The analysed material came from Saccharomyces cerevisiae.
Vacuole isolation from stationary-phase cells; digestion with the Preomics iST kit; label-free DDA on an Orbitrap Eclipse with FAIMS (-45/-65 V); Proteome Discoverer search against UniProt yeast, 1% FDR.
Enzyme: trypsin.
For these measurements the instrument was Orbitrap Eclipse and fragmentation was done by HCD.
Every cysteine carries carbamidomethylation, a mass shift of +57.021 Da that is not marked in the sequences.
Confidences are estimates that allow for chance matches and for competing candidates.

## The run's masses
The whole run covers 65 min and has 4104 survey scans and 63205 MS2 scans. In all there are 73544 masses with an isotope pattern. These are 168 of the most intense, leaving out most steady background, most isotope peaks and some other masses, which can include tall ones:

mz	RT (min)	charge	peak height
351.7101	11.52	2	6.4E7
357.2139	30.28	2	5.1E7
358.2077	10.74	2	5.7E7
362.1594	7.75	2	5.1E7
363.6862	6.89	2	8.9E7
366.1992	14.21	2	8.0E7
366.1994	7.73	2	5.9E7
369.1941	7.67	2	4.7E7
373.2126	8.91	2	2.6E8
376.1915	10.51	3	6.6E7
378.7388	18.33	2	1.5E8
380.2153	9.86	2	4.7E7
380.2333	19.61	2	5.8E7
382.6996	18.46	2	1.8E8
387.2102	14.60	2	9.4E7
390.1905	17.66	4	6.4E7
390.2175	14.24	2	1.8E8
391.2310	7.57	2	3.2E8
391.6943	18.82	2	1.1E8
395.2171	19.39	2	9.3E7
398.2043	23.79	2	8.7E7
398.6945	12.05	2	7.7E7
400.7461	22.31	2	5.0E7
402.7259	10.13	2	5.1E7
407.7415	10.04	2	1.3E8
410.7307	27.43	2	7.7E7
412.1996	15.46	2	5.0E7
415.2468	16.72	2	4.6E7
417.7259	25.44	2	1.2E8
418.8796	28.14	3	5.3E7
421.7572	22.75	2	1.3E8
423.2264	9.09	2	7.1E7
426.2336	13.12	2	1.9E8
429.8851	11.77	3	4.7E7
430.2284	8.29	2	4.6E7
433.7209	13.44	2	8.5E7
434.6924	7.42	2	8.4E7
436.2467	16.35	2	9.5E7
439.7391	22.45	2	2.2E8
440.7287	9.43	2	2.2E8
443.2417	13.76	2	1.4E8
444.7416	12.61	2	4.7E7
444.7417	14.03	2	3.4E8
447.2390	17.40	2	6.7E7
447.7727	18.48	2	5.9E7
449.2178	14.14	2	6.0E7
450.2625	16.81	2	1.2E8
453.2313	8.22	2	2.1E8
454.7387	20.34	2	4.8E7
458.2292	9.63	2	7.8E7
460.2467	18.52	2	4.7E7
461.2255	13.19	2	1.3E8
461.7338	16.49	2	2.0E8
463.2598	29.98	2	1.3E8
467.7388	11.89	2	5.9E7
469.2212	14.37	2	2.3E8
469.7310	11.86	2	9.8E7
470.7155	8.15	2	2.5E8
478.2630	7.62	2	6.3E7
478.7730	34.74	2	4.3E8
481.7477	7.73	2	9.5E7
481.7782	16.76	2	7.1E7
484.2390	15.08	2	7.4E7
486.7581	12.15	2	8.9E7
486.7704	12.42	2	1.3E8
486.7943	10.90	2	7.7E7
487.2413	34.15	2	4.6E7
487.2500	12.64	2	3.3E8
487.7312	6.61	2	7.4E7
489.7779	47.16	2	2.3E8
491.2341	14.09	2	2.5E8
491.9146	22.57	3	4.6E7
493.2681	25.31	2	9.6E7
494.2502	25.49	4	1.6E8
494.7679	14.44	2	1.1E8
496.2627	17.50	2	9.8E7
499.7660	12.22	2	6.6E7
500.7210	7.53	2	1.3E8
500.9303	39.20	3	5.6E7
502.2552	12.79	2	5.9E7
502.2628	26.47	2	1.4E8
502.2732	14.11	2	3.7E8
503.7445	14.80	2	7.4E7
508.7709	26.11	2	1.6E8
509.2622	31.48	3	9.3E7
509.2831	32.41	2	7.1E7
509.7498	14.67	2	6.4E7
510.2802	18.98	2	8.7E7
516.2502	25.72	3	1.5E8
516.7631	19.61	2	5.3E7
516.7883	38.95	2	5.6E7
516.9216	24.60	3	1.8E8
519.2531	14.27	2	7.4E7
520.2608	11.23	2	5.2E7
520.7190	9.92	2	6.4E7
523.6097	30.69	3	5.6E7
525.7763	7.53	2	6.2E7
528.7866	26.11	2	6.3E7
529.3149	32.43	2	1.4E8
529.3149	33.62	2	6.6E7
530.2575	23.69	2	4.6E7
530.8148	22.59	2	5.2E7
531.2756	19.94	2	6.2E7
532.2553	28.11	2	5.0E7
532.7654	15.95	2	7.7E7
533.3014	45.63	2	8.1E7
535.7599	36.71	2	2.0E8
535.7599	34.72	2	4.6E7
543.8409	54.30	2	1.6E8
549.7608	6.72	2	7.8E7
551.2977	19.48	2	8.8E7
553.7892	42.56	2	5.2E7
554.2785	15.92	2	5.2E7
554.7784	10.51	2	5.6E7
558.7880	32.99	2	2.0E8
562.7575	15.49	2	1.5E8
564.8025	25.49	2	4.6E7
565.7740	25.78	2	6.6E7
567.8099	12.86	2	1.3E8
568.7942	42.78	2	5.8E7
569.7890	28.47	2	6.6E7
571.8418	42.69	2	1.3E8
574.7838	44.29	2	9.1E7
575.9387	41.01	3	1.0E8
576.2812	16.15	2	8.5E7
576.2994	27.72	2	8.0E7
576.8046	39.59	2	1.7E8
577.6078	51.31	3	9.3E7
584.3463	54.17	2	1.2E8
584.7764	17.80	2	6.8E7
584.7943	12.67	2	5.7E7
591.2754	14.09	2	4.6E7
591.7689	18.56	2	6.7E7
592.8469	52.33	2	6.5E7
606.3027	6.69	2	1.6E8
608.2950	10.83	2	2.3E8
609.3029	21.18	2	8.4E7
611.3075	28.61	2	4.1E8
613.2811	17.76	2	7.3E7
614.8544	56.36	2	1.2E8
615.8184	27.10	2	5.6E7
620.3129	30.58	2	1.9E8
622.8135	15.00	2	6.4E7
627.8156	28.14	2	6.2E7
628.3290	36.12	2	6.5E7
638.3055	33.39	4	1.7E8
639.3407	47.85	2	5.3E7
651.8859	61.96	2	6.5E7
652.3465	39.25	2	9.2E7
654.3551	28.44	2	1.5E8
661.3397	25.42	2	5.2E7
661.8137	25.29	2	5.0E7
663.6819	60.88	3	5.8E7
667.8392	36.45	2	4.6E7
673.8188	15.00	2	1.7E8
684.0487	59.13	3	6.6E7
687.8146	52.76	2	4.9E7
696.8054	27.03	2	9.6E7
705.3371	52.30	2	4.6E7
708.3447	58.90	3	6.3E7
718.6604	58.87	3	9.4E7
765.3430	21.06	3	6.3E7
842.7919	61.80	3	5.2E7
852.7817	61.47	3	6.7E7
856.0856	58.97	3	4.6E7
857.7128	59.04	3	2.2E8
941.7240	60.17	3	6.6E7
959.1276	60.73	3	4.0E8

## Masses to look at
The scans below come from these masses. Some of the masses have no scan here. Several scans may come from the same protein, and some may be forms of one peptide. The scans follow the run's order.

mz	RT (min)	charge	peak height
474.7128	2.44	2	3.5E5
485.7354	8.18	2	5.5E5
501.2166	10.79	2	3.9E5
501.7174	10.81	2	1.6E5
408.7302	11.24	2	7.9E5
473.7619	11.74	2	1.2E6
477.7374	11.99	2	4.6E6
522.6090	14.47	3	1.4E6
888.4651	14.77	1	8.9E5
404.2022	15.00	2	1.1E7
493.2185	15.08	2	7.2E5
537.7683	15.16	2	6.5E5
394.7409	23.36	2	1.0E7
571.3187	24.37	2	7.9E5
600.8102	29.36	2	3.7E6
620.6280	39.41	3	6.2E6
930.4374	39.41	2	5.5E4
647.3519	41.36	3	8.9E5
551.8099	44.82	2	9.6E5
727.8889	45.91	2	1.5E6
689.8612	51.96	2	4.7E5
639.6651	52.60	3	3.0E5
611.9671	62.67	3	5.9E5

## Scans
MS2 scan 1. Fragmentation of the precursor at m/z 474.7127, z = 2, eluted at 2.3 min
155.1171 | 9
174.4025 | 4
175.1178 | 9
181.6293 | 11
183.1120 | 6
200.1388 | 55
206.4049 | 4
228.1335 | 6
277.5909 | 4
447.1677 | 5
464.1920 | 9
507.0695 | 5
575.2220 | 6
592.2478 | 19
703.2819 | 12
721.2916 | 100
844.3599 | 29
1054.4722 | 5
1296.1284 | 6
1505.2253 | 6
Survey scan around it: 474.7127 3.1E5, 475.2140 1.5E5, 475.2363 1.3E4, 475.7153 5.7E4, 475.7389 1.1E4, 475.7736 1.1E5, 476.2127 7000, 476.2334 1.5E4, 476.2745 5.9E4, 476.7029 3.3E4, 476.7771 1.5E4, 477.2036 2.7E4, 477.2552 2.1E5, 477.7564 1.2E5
Peak labels: [(721.2916, "y5"), (200.1388, "a2"), (592.2478, "y4"), (703.2819, "y5-18"), (175.1178, "y1"), (464.1920, "y3"), (228.1335, "b2"), (575.2220, "y4-17"), (447.1677, "y3-17")]
Best candidate: NIEQCER 99%

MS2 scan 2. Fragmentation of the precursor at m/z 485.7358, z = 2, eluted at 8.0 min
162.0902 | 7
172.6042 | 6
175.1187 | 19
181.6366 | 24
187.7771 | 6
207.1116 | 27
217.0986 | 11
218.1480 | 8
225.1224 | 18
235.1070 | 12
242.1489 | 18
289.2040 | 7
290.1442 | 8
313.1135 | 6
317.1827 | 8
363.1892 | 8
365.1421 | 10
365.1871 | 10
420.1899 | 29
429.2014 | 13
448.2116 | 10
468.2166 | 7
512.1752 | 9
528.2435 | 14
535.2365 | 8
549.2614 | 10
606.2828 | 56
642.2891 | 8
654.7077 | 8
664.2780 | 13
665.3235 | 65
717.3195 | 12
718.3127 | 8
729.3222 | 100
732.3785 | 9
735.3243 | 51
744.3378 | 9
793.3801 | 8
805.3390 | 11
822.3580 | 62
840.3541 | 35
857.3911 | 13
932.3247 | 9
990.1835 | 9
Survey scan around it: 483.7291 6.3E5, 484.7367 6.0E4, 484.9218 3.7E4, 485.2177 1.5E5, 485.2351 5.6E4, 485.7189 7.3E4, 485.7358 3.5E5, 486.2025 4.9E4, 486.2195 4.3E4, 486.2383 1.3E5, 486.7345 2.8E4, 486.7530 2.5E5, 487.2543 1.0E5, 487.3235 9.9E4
Peak labels: [(729.3222, "y6"), (665.3235, "y6-64"), (606.2828, "b5"), (735.3243, "b6-18"), (840.3541, "y7-17"), (420.1899, "y7-18^2"), (225.1224, "b2-17"), (242.1489, "b2"), (528.2435, "y4"), (429.2014, "y7^2"), (857.3911, "y7"), (365.1421, "int SNY"), (365.1871, "y3"), (512.1752, "int SNYM(ox)"), (642.2891, "y5"), (218.1480, "y2"), (793.3801, "y7-64")]
Best candidate: LQSNYM(ox)AK 99%

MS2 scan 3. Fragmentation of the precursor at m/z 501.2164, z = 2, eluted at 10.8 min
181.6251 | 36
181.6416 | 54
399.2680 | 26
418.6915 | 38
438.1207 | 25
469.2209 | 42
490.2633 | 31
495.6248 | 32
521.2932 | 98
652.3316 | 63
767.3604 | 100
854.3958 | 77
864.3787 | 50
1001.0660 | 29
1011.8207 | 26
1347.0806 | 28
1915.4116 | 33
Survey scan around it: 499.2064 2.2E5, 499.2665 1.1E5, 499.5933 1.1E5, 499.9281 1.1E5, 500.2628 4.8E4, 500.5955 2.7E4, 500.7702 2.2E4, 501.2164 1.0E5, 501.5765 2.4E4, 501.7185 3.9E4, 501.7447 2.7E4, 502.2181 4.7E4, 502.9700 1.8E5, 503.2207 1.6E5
Peak labels: [(767.3604, "y7"), (521.2932, "y5"), (854.3958, "y8"), (652.3316, "y6"), (469.2209, "prec-64^2"), (418.6915, "y8-18^2")]
Best candidate: M(ox)SDMSSSLK 99%

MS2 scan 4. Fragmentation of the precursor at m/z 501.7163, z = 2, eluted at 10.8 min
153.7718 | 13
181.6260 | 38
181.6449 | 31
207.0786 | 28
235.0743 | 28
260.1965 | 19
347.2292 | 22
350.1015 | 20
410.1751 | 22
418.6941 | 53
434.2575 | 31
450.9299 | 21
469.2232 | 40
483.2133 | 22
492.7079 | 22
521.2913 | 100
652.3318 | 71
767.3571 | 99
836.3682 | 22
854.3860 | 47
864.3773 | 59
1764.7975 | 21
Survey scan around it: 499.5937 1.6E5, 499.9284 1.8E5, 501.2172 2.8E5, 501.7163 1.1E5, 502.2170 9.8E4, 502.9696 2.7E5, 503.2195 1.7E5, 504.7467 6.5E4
Peak labels: [(521.2913, "y5"), (767.3571, "y7"), (652.3318, "y6"), (418.6941, "y8-18^2"), (854.3860, "y8"), (434.2575, "y4"), (207.0786, "a2"), (235.0743, "b2"), (347.2292, "y3"), (492.7079, "prec-17^2"), (350.1015, "b3"), (260.1965, "y2")]
Best candidate: M(ox)SDMSSSLK picked at isotope +1 99%

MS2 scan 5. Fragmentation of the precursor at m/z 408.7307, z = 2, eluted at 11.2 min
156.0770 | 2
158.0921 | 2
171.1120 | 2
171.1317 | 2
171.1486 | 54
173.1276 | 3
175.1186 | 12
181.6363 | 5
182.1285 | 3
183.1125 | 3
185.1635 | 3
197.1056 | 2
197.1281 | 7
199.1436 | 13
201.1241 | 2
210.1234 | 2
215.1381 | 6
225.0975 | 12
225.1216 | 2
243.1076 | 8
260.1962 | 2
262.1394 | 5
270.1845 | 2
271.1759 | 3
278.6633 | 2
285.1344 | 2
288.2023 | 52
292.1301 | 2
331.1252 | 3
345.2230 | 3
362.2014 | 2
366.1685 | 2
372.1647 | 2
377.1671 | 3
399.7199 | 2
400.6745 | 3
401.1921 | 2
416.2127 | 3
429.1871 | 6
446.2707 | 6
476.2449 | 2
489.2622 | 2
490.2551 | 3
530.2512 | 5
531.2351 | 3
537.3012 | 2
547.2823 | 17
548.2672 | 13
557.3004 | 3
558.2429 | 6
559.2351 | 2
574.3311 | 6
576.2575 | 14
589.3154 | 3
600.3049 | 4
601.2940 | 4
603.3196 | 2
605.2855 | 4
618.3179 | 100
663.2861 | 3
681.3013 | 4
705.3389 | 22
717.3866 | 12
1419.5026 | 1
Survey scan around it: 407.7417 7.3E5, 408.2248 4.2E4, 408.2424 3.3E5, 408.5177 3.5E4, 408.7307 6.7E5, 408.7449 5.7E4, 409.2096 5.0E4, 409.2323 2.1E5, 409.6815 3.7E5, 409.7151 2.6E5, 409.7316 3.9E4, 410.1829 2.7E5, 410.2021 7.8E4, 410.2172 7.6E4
Peak labels: [(618.3179, "y6"), (171.1486, "a2"), (288.2023, "y2"), (547.2823, "y5"), (199.1436, "b2"), (717.3866, "y7"), (175.1186, "y1"), (530.2512, "y5-17"), (601.2940, "y6-17"), (600.3049, "y6-18"), (271.1759, "y2-17"), (331.1252, "int AGSD"), (158.0921, "y1-17"), (171.1120, "int VA")]
Best candidate: VVAGSDLR 99%

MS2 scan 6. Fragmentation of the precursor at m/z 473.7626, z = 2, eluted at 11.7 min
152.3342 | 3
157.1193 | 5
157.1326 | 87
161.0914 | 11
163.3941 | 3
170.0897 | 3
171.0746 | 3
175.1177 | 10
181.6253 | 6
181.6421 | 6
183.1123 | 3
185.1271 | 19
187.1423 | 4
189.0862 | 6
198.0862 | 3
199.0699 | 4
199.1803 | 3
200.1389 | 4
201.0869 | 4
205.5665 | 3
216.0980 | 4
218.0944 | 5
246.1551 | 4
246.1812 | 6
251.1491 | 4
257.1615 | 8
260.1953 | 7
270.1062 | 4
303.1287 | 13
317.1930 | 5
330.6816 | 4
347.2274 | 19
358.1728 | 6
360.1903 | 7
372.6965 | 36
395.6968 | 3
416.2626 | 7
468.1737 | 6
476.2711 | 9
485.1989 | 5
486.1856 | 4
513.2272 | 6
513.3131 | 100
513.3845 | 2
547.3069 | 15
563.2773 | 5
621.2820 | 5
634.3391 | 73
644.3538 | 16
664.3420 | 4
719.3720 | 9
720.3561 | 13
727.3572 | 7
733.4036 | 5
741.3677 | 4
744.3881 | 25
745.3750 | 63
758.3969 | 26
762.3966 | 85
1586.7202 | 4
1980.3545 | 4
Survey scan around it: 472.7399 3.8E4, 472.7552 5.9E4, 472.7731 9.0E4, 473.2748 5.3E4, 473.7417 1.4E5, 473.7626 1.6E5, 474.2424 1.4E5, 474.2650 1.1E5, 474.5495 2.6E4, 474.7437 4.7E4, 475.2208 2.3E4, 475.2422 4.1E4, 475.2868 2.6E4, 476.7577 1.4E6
Peak labels: [(157.1326, "a2"), (762.3966, "y7"), (634.3391, "y6"), (745.3750, "y7-17"), (372.6965, "y7-18^2"), (744.3881, "y7-18"), (185.1271, "b2"), (347.2274, "y3"), (547.3069, "y5"), (476.2711, "y4"), (260.1953, "y2"), (201.0869, "int AE"), (216.0980, "int QS"), (198.0862, "int QS-18")]
Best candidate: AIQSAESIK 99%

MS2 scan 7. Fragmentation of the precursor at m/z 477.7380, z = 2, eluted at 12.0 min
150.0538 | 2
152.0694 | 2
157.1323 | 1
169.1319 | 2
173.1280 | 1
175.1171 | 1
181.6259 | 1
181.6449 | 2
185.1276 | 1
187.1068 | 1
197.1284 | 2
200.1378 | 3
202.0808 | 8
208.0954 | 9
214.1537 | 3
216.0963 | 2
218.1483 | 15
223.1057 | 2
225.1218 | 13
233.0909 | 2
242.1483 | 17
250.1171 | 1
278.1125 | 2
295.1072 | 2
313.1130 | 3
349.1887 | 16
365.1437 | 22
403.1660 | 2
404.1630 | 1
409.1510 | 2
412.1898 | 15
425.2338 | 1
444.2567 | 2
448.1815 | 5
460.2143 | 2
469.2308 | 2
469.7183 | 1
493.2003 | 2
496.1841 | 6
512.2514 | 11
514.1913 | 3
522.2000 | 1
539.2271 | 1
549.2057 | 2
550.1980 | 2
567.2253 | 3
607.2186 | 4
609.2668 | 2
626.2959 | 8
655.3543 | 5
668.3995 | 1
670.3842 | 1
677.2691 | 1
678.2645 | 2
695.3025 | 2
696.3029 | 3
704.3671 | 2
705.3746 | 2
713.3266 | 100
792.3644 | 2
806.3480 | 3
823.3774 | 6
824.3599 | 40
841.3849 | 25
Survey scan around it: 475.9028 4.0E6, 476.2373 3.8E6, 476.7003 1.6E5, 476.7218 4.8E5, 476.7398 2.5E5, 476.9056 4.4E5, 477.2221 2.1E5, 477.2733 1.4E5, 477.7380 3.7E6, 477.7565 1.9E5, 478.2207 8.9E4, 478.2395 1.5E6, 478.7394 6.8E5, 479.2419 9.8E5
Compared with scan 2, this peptide measures about 16.00 Da lighter. The peaks in common include that scan's b2 and y2. Shifted by that mass: that scan's y3 to 349.1887, y4 to 512.2514, y5 to 626.2959, y6 to 713.3266, y7 to 841.3849.
Peak labels: [(713.3266, "y6"), (824.3599, "y7-17"), (841.3849, "y7"), (365.1437, "int SNY"), (242.1483, "b2"), (349.1887, "y3"), (218.1483, "y2"), (412.1898, "y7-18^2"), (225.1218, "b2-17"), (512.2514, "y4"), (202.0808, "int SN"), (626.2959, "y5"), (496.1841, "int SNYM"), (823.3774, "y7-18"), (696.3029, "y6-17"), (200.1378, "y2-18"), (214.1537, "a2"), (278.1125, "int NY"), (216.0963, "int QS"), (295.1072, "int YM"), (409.1510, "int NYM"), (493.2003, "int QSNY"), (609.2668, "y5-17"), (250.1171, "int NY-28")]
Best candidate: LQSNYMAK 99%

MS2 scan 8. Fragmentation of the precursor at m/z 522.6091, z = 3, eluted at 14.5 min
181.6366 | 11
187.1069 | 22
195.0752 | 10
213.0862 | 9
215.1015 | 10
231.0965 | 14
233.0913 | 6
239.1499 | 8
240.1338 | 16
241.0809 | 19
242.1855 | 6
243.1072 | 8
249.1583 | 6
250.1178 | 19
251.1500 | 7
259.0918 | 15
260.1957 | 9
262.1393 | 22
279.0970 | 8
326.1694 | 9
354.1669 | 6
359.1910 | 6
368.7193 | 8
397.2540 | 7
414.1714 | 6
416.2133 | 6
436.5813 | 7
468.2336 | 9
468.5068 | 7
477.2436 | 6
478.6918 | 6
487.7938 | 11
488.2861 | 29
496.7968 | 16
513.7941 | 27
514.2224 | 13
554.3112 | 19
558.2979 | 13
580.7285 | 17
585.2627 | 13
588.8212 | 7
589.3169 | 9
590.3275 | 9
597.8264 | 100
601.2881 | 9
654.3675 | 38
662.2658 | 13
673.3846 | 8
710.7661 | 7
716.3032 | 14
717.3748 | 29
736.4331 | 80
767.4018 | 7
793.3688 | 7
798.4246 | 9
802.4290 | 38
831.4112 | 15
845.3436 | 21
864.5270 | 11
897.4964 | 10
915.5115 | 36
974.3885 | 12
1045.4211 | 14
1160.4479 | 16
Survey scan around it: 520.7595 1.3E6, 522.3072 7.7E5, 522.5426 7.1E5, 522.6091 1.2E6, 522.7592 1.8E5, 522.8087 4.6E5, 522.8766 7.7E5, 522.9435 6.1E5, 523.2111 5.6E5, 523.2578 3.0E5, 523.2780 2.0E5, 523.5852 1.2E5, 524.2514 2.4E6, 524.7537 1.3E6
Peak labels: [(597.8264, "y10^2"), (736.4331, "y6"), (654.3675, "y11^2"), (488.2861, "y8-17^2"), (554.3112, "y9^2"), (241.0809, "b2-18"), (496.7968, "y8^2"), (259.0918, "b2"), (231.0965, "a2"), (487.7938, "y8-18^2"), (864.5270, "y7"), (589.3169, "y10-17^2"), (260.1957, "y2"), (590.3275, "int PIEHI"), (368.7193, "y6^2"), (588.8212, "y10-18^2"), (251.1500, "int HI"), (397.2540, "y3"), (436.5813, "y11^3"), (354.1669, "b3-18"), (477.2436, "int PIEH")]
Best candidate: EEISDQKPIEHIK 99%
Probably mixed in: KLEEQLGVK/2 at m/z 522.31, with b2 242.1855, y6 673.3846, y7 802.4290, b8 897.4964, y8 915.5115

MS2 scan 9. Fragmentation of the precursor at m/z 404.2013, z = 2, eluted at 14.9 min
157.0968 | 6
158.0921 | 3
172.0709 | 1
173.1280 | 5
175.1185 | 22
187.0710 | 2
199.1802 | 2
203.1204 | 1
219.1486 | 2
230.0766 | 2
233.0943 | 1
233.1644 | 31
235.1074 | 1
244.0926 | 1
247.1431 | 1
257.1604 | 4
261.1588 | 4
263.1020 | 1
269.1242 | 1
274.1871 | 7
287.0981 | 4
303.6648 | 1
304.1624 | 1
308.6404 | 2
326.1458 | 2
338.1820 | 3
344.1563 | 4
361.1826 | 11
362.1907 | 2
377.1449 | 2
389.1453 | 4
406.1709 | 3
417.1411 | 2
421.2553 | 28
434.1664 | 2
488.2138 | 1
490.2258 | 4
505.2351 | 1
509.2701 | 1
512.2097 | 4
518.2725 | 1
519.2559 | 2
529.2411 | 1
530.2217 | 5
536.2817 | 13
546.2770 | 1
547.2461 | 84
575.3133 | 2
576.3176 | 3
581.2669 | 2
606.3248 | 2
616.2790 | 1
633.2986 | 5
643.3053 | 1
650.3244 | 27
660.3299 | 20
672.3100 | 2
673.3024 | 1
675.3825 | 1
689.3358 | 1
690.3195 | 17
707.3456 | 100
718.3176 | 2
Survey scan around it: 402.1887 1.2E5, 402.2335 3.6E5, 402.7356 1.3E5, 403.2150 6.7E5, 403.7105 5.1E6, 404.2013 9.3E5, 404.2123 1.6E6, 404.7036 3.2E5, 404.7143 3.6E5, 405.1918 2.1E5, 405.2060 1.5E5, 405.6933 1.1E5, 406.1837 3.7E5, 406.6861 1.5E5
Peak labels: [(547.2461, "y5"), (233.1644, "a2"), (175.1185, "y1"), (660.3299, "y6"), (361.1826, "y3"), (530.2217, "y5-17"), (261.1588, "b2"), (490.2258, "y4"), (344.1563, "y3-17"), (158.0921, "y1-17"), (187.0710, "int GE"), (529.2411, "y5-18"), (244.0926, "int GEG"), (643.3053, "y6-17"), (304.1624, "y2")]
Best candidate: FLGEGER 99%
Probably mixed in: VGNDFVR/2 at m/z 403.71, with b2 157.0968, y2 274.1871, y3 421.2553, y4 536.2817, y5 650.3244, y6 707.3456

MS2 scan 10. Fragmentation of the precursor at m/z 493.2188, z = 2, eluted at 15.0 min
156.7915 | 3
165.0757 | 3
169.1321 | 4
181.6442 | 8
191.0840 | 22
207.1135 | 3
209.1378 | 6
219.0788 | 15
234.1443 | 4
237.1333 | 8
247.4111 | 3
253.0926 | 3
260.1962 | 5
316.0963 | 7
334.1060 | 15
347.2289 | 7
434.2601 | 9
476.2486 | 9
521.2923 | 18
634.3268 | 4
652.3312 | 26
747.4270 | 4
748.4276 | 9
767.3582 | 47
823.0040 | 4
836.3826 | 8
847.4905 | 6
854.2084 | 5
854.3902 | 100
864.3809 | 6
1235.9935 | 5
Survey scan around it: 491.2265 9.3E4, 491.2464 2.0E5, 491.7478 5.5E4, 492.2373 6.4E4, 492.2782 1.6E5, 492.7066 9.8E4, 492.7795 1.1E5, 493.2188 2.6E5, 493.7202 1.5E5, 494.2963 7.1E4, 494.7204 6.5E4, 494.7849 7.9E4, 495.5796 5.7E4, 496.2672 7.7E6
Relative to scan 3, the neutral mass is about 16.00 Da lighter. Recurring here: scan 3's y5, y6, y7 and y8.
Peak labels: [(854.3902, "y8"), (767.3582, "y7"), (652.3312, "y6"), (191.0840, "a2"), (521.2923, "y5"), (334.1060, "b3"), (219.0788, "b2"), (434.2601, "y4"), (836.3826, "y8-18"), (347.2289, "y3"), (316.0963, "b3-18"), (260.1962, "y2"), (634.3268, "y6-18")]
Best candidate: MSDMSSSLK 99%

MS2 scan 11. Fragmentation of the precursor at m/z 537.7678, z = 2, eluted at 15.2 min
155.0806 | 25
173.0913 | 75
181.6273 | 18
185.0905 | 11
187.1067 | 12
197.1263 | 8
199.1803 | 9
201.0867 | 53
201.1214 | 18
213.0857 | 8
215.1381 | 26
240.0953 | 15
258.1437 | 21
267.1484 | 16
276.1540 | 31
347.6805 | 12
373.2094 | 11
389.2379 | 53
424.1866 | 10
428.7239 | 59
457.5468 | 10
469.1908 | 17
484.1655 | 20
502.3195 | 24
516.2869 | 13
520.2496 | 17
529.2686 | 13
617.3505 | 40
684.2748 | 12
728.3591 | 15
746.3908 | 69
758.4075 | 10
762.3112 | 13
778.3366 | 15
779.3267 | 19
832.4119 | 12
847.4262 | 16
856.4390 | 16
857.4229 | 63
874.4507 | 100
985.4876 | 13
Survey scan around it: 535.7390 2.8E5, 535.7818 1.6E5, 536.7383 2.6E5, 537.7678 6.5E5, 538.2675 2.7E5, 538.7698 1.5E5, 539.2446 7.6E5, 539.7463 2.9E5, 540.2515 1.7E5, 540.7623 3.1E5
Peak labels: [(874.4507, "y7"), (173.0913, "a2"), (746.3908, "y6"), (857.4229, "y7-17"), (428.7239, "y7-18^2"), (389.2379, "y3"), (201.0867, "b2"), (617.3505, "y5"), (276.1540, "y2"), (502.3195, "y4"), (258.1437, "y2-18"), (856.4390, "y7-18"), (985.4876, "y8-18")]
Best candidate: AEQEDIIEK 99%

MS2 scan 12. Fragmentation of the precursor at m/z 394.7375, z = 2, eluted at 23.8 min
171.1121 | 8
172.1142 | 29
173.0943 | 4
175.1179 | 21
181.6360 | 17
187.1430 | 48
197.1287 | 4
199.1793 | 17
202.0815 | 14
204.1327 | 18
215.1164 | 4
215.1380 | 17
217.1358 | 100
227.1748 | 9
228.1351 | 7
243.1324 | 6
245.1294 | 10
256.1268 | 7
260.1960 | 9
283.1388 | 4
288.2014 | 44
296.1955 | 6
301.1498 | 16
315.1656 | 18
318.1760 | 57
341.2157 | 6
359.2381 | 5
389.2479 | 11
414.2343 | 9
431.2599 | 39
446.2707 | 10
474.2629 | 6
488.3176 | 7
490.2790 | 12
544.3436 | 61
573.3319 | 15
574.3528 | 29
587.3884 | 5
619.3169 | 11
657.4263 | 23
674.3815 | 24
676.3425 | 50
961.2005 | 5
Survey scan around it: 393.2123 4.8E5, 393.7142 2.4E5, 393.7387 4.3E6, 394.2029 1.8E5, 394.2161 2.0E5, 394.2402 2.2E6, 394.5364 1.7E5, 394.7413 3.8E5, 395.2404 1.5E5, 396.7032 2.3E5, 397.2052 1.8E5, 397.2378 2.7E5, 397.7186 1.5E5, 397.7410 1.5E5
Peak labels: [(217.1358, "a2"), (544.3436, "y5"), (318.1760, "y3"), (431.2599, "y4"), (657.4263, "y6"), (204.1327, "y2"), (199.1793, "int LI-28"), (301.1498, "y3-17"), (245.1294, "b2"), (227.1748, "int LI"), (414.2343, "y4-17"), (228.1351, "int IN"), (341.2157, "int IIN")]
Best candidate: MLIINGK 99%
Probably mixed in: LGEMIAR/2 at m/z 395.22, with b2 171.1121, y1 175.1179, y3 359.2381, y4 490.2790, y5 619.3169, y6 676.3425

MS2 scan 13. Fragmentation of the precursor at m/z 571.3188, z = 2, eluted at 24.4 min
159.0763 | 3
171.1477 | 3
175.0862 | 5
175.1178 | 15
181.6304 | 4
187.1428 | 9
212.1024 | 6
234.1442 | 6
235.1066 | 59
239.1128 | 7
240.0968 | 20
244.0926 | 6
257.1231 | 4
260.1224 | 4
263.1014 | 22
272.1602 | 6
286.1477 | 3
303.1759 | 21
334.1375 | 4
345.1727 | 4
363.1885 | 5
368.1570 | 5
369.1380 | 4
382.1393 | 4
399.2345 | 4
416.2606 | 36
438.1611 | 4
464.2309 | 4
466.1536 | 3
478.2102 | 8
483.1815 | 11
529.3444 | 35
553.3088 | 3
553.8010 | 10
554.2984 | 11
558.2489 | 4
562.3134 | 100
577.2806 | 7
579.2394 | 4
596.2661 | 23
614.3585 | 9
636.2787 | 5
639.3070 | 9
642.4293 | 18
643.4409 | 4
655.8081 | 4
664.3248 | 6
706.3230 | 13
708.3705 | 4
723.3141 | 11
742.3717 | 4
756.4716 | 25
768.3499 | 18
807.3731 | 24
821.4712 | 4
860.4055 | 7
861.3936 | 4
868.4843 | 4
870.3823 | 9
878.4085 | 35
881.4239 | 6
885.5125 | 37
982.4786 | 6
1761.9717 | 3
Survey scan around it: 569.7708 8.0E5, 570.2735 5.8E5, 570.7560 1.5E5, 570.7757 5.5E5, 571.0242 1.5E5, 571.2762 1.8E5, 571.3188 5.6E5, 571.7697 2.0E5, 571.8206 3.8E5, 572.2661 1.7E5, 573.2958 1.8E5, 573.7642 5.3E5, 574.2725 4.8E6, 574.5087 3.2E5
Peak labels: [(562.3134, "prec-18^2"), (885.5125, "y7"), (416.2606, "y3"), (529.3444, "y4"), (756.4716, "y6"), (596.2661, "b5-17"), (303.1759, "y2"), (240.0968, "b2-17"), (642.4293, "y5"), (175.1178, "y1"), (483.1815, "b4-17"), (239.1128, "b2-18"), (244.0926, "int EN"), (368.1570, "b3-18"), (257.1231, "b2"), (868.4843, "y7-17"), (369.1380, "b3-17"), (399.2345, "y3-17"), (708.3705, "b6-18"), (286.1477, "y2-17")]
Best candidate: QQENLLIQR 99%

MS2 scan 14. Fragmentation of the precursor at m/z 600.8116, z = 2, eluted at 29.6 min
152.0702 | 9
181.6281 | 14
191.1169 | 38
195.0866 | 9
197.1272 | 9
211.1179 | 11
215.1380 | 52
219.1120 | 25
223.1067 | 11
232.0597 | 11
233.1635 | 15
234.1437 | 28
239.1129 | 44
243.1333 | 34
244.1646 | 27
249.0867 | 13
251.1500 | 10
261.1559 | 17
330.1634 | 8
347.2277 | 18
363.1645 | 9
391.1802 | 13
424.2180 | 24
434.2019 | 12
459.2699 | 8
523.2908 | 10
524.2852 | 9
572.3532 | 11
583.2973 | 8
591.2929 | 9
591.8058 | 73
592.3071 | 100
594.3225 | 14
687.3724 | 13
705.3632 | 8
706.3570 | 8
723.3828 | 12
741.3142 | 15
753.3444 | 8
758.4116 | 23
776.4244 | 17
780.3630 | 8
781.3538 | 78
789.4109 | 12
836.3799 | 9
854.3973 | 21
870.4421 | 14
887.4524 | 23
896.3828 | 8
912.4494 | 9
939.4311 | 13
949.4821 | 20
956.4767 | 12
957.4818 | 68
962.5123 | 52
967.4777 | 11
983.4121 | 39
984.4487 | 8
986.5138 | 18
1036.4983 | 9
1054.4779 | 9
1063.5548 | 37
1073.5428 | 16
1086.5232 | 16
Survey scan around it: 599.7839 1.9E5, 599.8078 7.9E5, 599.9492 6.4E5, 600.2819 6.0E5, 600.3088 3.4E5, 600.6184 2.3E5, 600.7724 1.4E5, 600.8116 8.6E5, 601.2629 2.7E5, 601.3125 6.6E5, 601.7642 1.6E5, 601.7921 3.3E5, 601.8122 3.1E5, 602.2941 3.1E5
Peak labels: [(592.3071, "prec-18^2 isotope"), (591.8058, "prec-18^2"), (962.5123, "y8"), (239.1129, "b2"), (1063.5548, "y9"), (234.1437, "y2"), (854.3973, "b7"), (347.2277, "y3"), (776.4244, "y7"), (741.3142, "b6"), (967.4777, "b8"), (211.1179, "a2"), (1036.4983, "b9-18"), (836.3799, "b7-18")]
Best candidate: HTWGCVLLSK 99%

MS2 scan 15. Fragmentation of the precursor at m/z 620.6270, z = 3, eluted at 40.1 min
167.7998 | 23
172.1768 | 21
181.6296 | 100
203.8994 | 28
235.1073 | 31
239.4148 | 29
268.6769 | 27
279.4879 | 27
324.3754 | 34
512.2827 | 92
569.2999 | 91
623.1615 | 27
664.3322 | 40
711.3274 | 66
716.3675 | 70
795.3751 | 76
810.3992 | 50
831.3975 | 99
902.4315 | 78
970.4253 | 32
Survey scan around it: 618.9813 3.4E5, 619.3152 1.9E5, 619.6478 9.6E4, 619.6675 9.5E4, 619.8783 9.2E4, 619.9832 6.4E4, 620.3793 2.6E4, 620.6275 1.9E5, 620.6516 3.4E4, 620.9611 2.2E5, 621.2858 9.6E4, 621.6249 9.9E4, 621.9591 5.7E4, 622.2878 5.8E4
Peak labels: [(831.3975, "y8"), (512.2827, "y5"), (569.2999, "y6"), (902.4315, "y9"), (795.3751, "b7"), (716.3675, "y7"), (664.3322, "b6"), (235.1073, "int YA")]
Best candidate: LAHDLNMYADFGPGPNK 90%

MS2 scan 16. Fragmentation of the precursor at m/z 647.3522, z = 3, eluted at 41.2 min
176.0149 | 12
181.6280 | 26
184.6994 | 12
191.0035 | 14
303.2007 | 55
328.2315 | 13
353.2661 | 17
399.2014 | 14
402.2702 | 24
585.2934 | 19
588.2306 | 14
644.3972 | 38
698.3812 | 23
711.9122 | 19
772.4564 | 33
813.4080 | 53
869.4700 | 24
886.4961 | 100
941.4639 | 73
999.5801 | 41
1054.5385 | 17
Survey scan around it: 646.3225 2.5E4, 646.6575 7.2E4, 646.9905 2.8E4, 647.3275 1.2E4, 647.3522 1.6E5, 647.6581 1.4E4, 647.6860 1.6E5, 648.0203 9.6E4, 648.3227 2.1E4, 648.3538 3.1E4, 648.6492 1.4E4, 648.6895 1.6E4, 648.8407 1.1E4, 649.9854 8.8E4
Peak labels: [(886.4961, "y8"), (941.4639, "b8"), (303.2007, "y3"), (813.4080, "b7"), (999.5801, "y9"), (644.3972, "y6"), (772.4564, "y7"), (402.2702, "y4"), (869.4700, "y8-17"), (698.3812, "b6"), (585.2934, "b5"), (1054.5385, "b9"), (328.2315, "a3")]
Best candidate: KVQDNLDQLNQELVGVK 99%

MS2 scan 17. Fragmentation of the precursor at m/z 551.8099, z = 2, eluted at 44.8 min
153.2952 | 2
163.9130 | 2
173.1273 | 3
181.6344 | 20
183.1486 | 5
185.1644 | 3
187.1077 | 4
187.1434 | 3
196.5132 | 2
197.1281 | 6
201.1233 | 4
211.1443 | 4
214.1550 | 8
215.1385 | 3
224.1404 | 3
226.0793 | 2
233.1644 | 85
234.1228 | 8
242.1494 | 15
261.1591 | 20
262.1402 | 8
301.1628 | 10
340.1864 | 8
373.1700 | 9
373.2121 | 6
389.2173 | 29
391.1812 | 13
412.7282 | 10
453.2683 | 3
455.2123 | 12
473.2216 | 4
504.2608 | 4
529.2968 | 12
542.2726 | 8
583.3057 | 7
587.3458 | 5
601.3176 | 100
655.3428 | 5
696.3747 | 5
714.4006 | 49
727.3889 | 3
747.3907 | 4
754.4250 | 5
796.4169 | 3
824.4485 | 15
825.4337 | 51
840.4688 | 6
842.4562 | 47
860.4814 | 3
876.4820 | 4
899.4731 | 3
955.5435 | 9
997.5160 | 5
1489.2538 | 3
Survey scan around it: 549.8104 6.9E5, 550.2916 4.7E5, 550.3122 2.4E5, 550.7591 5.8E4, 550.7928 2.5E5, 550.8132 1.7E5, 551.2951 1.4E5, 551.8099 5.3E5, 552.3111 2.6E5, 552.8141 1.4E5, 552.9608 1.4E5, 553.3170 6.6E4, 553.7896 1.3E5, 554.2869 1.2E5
Peak labels: [(601.3176, "y5"), (233.1644, "a2"), (825.4337, "y7-17"), (714.4006, "y6"), (842.4562, "y7"), (389.2173, "b3"), (261.1591, "b2"), (824.4485, "b7-17"), (242.1494, "int LQ"), (391.1812, "y3"), (455.2123, "int PIED"), (412.7282, "y7-18^2"), (301.1628, "y5^2"), (955.5435, "y8"), (373.1700, "y3-18"), (262.1402, "y2"), (340.1864, "int PIE"), (214.1550, "int LQ-28"), (583.3057, "y5-18"), (183.1486, "int LP-28"), (504.2608, "y4"), (211.1443, "int LP"), (453.2683, "int LPIE")]
Best candidate: FLQLPIEDK 99%

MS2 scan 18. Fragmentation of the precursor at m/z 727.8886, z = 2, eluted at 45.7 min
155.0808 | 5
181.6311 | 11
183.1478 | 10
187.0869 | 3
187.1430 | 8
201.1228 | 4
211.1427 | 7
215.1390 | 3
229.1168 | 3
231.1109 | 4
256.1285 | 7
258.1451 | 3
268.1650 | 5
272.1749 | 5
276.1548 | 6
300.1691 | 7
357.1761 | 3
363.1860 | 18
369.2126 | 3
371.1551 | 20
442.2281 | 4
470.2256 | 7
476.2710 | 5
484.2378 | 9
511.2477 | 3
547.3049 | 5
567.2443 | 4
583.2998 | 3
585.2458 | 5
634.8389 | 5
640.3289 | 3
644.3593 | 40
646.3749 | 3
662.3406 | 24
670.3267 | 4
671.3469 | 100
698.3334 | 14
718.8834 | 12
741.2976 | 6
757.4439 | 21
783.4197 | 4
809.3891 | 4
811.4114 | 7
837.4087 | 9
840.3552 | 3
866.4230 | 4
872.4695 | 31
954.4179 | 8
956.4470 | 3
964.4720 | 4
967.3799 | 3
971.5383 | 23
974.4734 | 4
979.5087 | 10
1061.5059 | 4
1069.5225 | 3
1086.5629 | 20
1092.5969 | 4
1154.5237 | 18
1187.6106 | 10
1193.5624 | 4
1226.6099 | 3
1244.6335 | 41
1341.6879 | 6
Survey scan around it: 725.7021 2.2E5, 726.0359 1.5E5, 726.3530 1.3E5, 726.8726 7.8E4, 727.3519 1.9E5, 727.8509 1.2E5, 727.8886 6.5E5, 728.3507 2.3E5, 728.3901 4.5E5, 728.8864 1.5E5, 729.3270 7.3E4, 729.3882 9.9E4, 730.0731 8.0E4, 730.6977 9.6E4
Peak labels: [(671.3469, "y13^2"), (1244.6335, "y12"), (644.3593, "y6"), (872.4695, "y8"), (662.3406, "y13-18^2"), (971.5383, "y9"), (757.4439, "y7"), (371.1551, "int PGTD"), (1086.5629, "y10"), (363.1860, "y3"), (698.3334, "b7"), (718.8834, "prec-18^2"), (1187.6106, "y11"), (183.1478, "a2"), (979.5087, "b10"), (484.2378, "b5"), (211.1427, "b2"), (470.2256, "int PGTDV"), (811.4114, "b8"), (256.1285, "int PGT"), (1341.6879, "y13"), (276.1548, "y2"), (547.3049, "y5"), (476.2710, "y4"), (155.0808, "int PG"), (585.2458, "int PGTDVD"), (268.1650, "b3"), (783.4197, "a8"), (1092.5969, "b11"), (201.1228, "int LS"), (258.1451, "y2-18"), (369.2126, "b4"), (229.1168, "int DL")]
Best candidate: LPGTDVDLPALSEK 99%

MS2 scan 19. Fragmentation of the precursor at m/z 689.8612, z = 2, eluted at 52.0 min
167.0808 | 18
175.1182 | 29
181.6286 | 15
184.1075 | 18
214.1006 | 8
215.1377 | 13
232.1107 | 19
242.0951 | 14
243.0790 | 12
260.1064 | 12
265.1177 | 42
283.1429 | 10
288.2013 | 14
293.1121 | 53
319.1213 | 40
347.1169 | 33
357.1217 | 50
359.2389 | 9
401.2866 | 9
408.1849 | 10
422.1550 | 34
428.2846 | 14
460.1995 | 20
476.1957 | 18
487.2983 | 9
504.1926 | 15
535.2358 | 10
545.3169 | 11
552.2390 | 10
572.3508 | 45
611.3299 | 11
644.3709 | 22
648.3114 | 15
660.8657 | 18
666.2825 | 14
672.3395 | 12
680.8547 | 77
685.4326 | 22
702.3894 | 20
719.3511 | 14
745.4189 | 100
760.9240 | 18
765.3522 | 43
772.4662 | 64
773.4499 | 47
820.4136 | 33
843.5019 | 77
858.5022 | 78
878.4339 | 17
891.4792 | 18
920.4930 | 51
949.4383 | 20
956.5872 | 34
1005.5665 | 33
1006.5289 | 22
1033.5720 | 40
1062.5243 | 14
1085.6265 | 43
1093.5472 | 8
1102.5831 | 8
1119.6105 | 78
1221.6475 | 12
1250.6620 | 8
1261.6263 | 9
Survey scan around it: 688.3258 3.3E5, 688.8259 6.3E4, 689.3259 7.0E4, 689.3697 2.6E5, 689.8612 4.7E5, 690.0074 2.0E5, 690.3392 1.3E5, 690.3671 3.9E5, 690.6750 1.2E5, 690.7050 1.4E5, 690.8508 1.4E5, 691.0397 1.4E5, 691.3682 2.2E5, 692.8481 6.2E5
Peak labels: [(745.4189, "y6"), (1119.6105, "y9"), (858.5022, "y7"), (680.8547, "prec-18^2"), (357.1217, "b3-17"), (1005.5665, "y8"), (175.1182, "y1"), (644.3709, "y5"), (232.1107, "a2"), (504.1926, "b4-17"), (242.0951, "b2-18"), (288.2013, "y2"), (243.0790, "b2-17"), (260.1064, "b2"), (401.2866, "y3"), (1102.5831, "y9-17"), (1250.6620, "y10")]
Best candidate: QMNFLTNELIR 99%

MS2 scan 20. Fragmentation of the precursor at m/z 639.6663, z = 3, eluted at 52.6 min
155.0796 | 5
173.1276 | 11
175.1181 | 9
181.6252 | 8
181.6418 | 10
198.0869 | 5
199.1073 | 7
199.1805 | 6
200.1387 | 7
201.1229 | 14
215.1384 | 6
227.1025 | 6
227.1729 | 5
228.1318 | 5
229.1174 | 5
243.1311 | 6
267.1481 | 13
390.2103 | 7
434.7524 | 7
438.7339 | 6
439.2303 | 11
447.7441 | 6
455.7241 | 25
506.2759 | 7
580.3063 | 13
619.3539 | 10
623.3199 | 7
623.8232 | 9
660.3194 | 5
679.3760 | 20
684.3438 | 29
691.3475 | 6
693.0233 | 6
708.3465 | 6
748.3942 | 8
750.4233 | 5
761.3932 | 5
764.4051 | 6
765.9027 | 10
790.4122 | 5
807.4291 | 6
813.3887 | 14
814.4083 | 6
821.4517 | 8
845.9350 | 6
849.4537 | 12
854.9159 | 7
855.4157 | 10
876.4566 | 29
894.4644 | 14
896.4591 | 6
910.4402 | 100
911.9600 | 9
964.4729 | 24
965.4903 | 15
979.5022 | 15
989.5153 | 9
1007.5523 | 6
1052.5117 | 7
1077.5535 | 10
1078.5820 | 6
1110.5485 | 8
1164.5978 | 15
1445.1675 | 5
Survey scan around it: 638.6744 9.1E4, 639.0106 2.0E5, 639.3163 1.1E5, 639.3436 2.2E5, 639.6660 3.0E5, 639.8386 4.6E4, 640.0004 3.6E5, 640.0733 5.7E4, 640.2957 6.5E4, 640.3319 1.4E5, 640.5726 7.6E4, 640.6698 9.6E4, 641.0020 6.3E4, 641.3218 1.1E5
Peak labels: [(910.4402, "y7"), (684.3438, "y5"), (876.4566, "b8-18"), (455.7241, "y7^2"), (679.3760, "b6"), (894.4644, "b8"), (201.1229, "int SI"), (813.3887, "y6"), (580.3063, "b5"), (439.2303, "b8-17^2"), (173.1276, "int SI-28"), (175.1181, "y1"), (1110.5485, "y9"), (390.2103, "y3"), (199.1073, "int PE-28"), (200.1387, "int VQ-28"), (1007.5523, "b9"), (227.1025, "int PE"), (447.7441, "b8^2"), (438.7339, "b8-18^2"), (764.4051, "b13^2"), (807.4291, "b7"), (215.1384, "int IE-28"), (243.1311, "int IE"), (228.1318, "int VQ"), (790.4122, "y13^2"), (229.1174, "int EV")]
Best candidate: IHSIEVQSLPEFFTNR 99%

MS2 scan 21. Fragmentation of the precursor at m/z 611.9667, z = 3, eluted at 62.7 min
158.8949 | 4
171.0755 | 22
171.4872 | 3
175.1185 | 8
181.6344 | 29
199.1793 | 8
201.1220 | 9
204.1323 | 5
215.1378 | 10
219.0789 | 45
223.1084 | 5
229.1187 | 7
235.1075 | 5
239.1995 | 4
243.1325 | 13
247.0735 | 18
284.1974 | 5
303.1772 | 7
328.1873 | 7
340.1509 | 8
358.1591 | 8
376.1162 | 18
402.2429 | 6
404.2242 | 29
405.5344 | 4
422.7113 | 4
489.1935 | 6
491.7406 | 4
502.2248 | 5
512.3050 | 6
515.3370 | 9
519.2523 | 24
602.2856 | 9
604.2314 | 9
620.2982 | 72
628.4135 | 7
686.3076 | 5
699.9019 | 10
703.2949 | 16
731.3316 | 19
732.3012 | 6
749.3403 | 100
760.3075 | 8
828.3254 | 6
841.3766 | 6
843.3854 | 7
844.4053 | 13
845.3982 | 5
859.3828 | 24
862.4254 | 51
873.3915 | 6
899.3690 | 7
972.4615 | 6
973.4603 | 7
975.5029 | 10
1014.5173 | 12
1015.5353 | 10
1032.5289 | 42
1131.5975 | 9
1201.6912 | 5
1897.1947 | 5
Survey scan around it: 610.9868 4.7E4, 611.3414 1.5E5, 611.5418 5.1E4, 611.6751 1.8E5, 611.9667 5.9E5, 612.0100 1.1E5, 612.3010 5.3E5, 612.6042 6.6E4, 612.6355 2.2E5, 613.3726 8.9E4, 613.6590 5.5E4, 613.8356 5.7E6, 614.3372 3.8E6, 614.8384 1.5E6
Peak labels: [(749.3403, "y6"), (620.2982, "y5"), (862.4254, "y7"), (219.0789, "a2"), (1032.5289, "y9"), (404.2242, "y3"), (519.2523, "y4"), (859.3828, "b8"), (731.3316, "y6-18"), (376.1162, "b3"), (247.0735, "b2"), (703.2949, "b6"), (243.1325, "int EL"), (844.4053, "y7-18"), (1014.5173, "y9-18"), (215.1378, "int EL-28"), (975.5029, "y8"), (604.2314, "b5"), (1131.5975, "y10"), (602.2856, "y5-18"), (201.1220, "int LD-28"), (340.1509, "int ELD-18"), (175.1185, "y1"), (358.1591, "int ELD"), (328.1873, "int LDV"), (229.1187, "int LD"), (973.4603, "b9 isotope"), (303.1772, "y2"), (972.4615, "b9"), (841.3766, "b8-18"), (502.2248, "y4-17"), (284.1974, "int GLL"), (845.3982, "y7-17"), (422.7113, "y7-18^2")]
Best candidate: DMELDVVGLLETDTQR 99%

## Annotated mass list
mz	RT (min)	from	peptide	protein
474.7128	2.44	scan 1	NIEQCER	ERV46
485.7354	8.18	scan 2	LQSNYM(ox)AK	CWH43
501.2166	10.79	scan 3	M(ox)SDMSSSLK	SEC22
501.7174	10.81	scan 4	M(ox)SDMSSSLK picked at isotope +1	SEC22
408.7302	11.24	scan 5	VVAGSDLR	CDC19
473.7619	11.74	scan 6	AIQSAESIK	SWI3
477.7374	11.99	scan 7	LQSNYMAK	CWH43
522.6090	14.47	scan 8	EEISDQKPIEHIK	SWI3
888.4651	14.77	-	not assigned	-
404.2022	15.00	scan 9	FLGEGER	CWH43
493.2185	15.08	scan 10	MSDMSSSLK	SEC22
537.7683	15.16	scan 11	AEQEDIIEK	SWI3
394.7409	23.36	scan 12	MLIINGK	CWH43
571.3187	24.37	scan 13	QQENLLIQR	SWI3
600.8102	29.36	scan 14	HTWGCVLLSK	CWH43
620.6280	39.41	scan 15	LAHDLNMYADFGPGPNK	CWH43
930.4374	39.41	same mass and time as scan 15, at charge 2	LAHDLNMYADFGPGPNK	CWH43
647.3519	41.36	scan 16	KVQDNLDQLNQELVGVK	SEC22
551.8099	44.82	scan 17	FLQLPIEDK	SWI3
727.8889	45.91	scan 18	LPGTDVDLPALSEK	CDC19
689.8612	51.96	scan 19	QMNFLTNELIR	SWI3
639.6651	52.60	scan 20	IHSIEVQSLPEFFTNR	SWI3
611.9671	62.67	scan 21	DMELDVVGLLETDTQR	CWH43

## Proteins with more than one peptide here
- Scans 2, 7, 9, 12, 14, 15 and 21: 6 peptides of Protein CWH43 (CWH43, P25618). These scans cover residues 1-7, 709-724, 736-762, 814-821 and 933-939 of its 953 residues.
- Scans 3, 4, 10 and 16: 2 peptides of Protein transport protein SEC22 (SEC22, P22214). These scans cover residues 128-144 and 164-172 of its 214 residues.
- Scans 5 and 18: 2 peptides of Pyruvate kinase 1 (CDC19, P00549). These scans cover residues 12-19 and 181-194 of its 500 residues.
- Scans 6, 8, 11, 13, 17, 19 and 20: 7 peptides of SWI/SNF complex subunit SWI3 (SWI3, P32591). These scans cover residues 245-253, 319-334, 565-573, 630-638, 642-654, 678-688 and 718-726 of its 825 residues.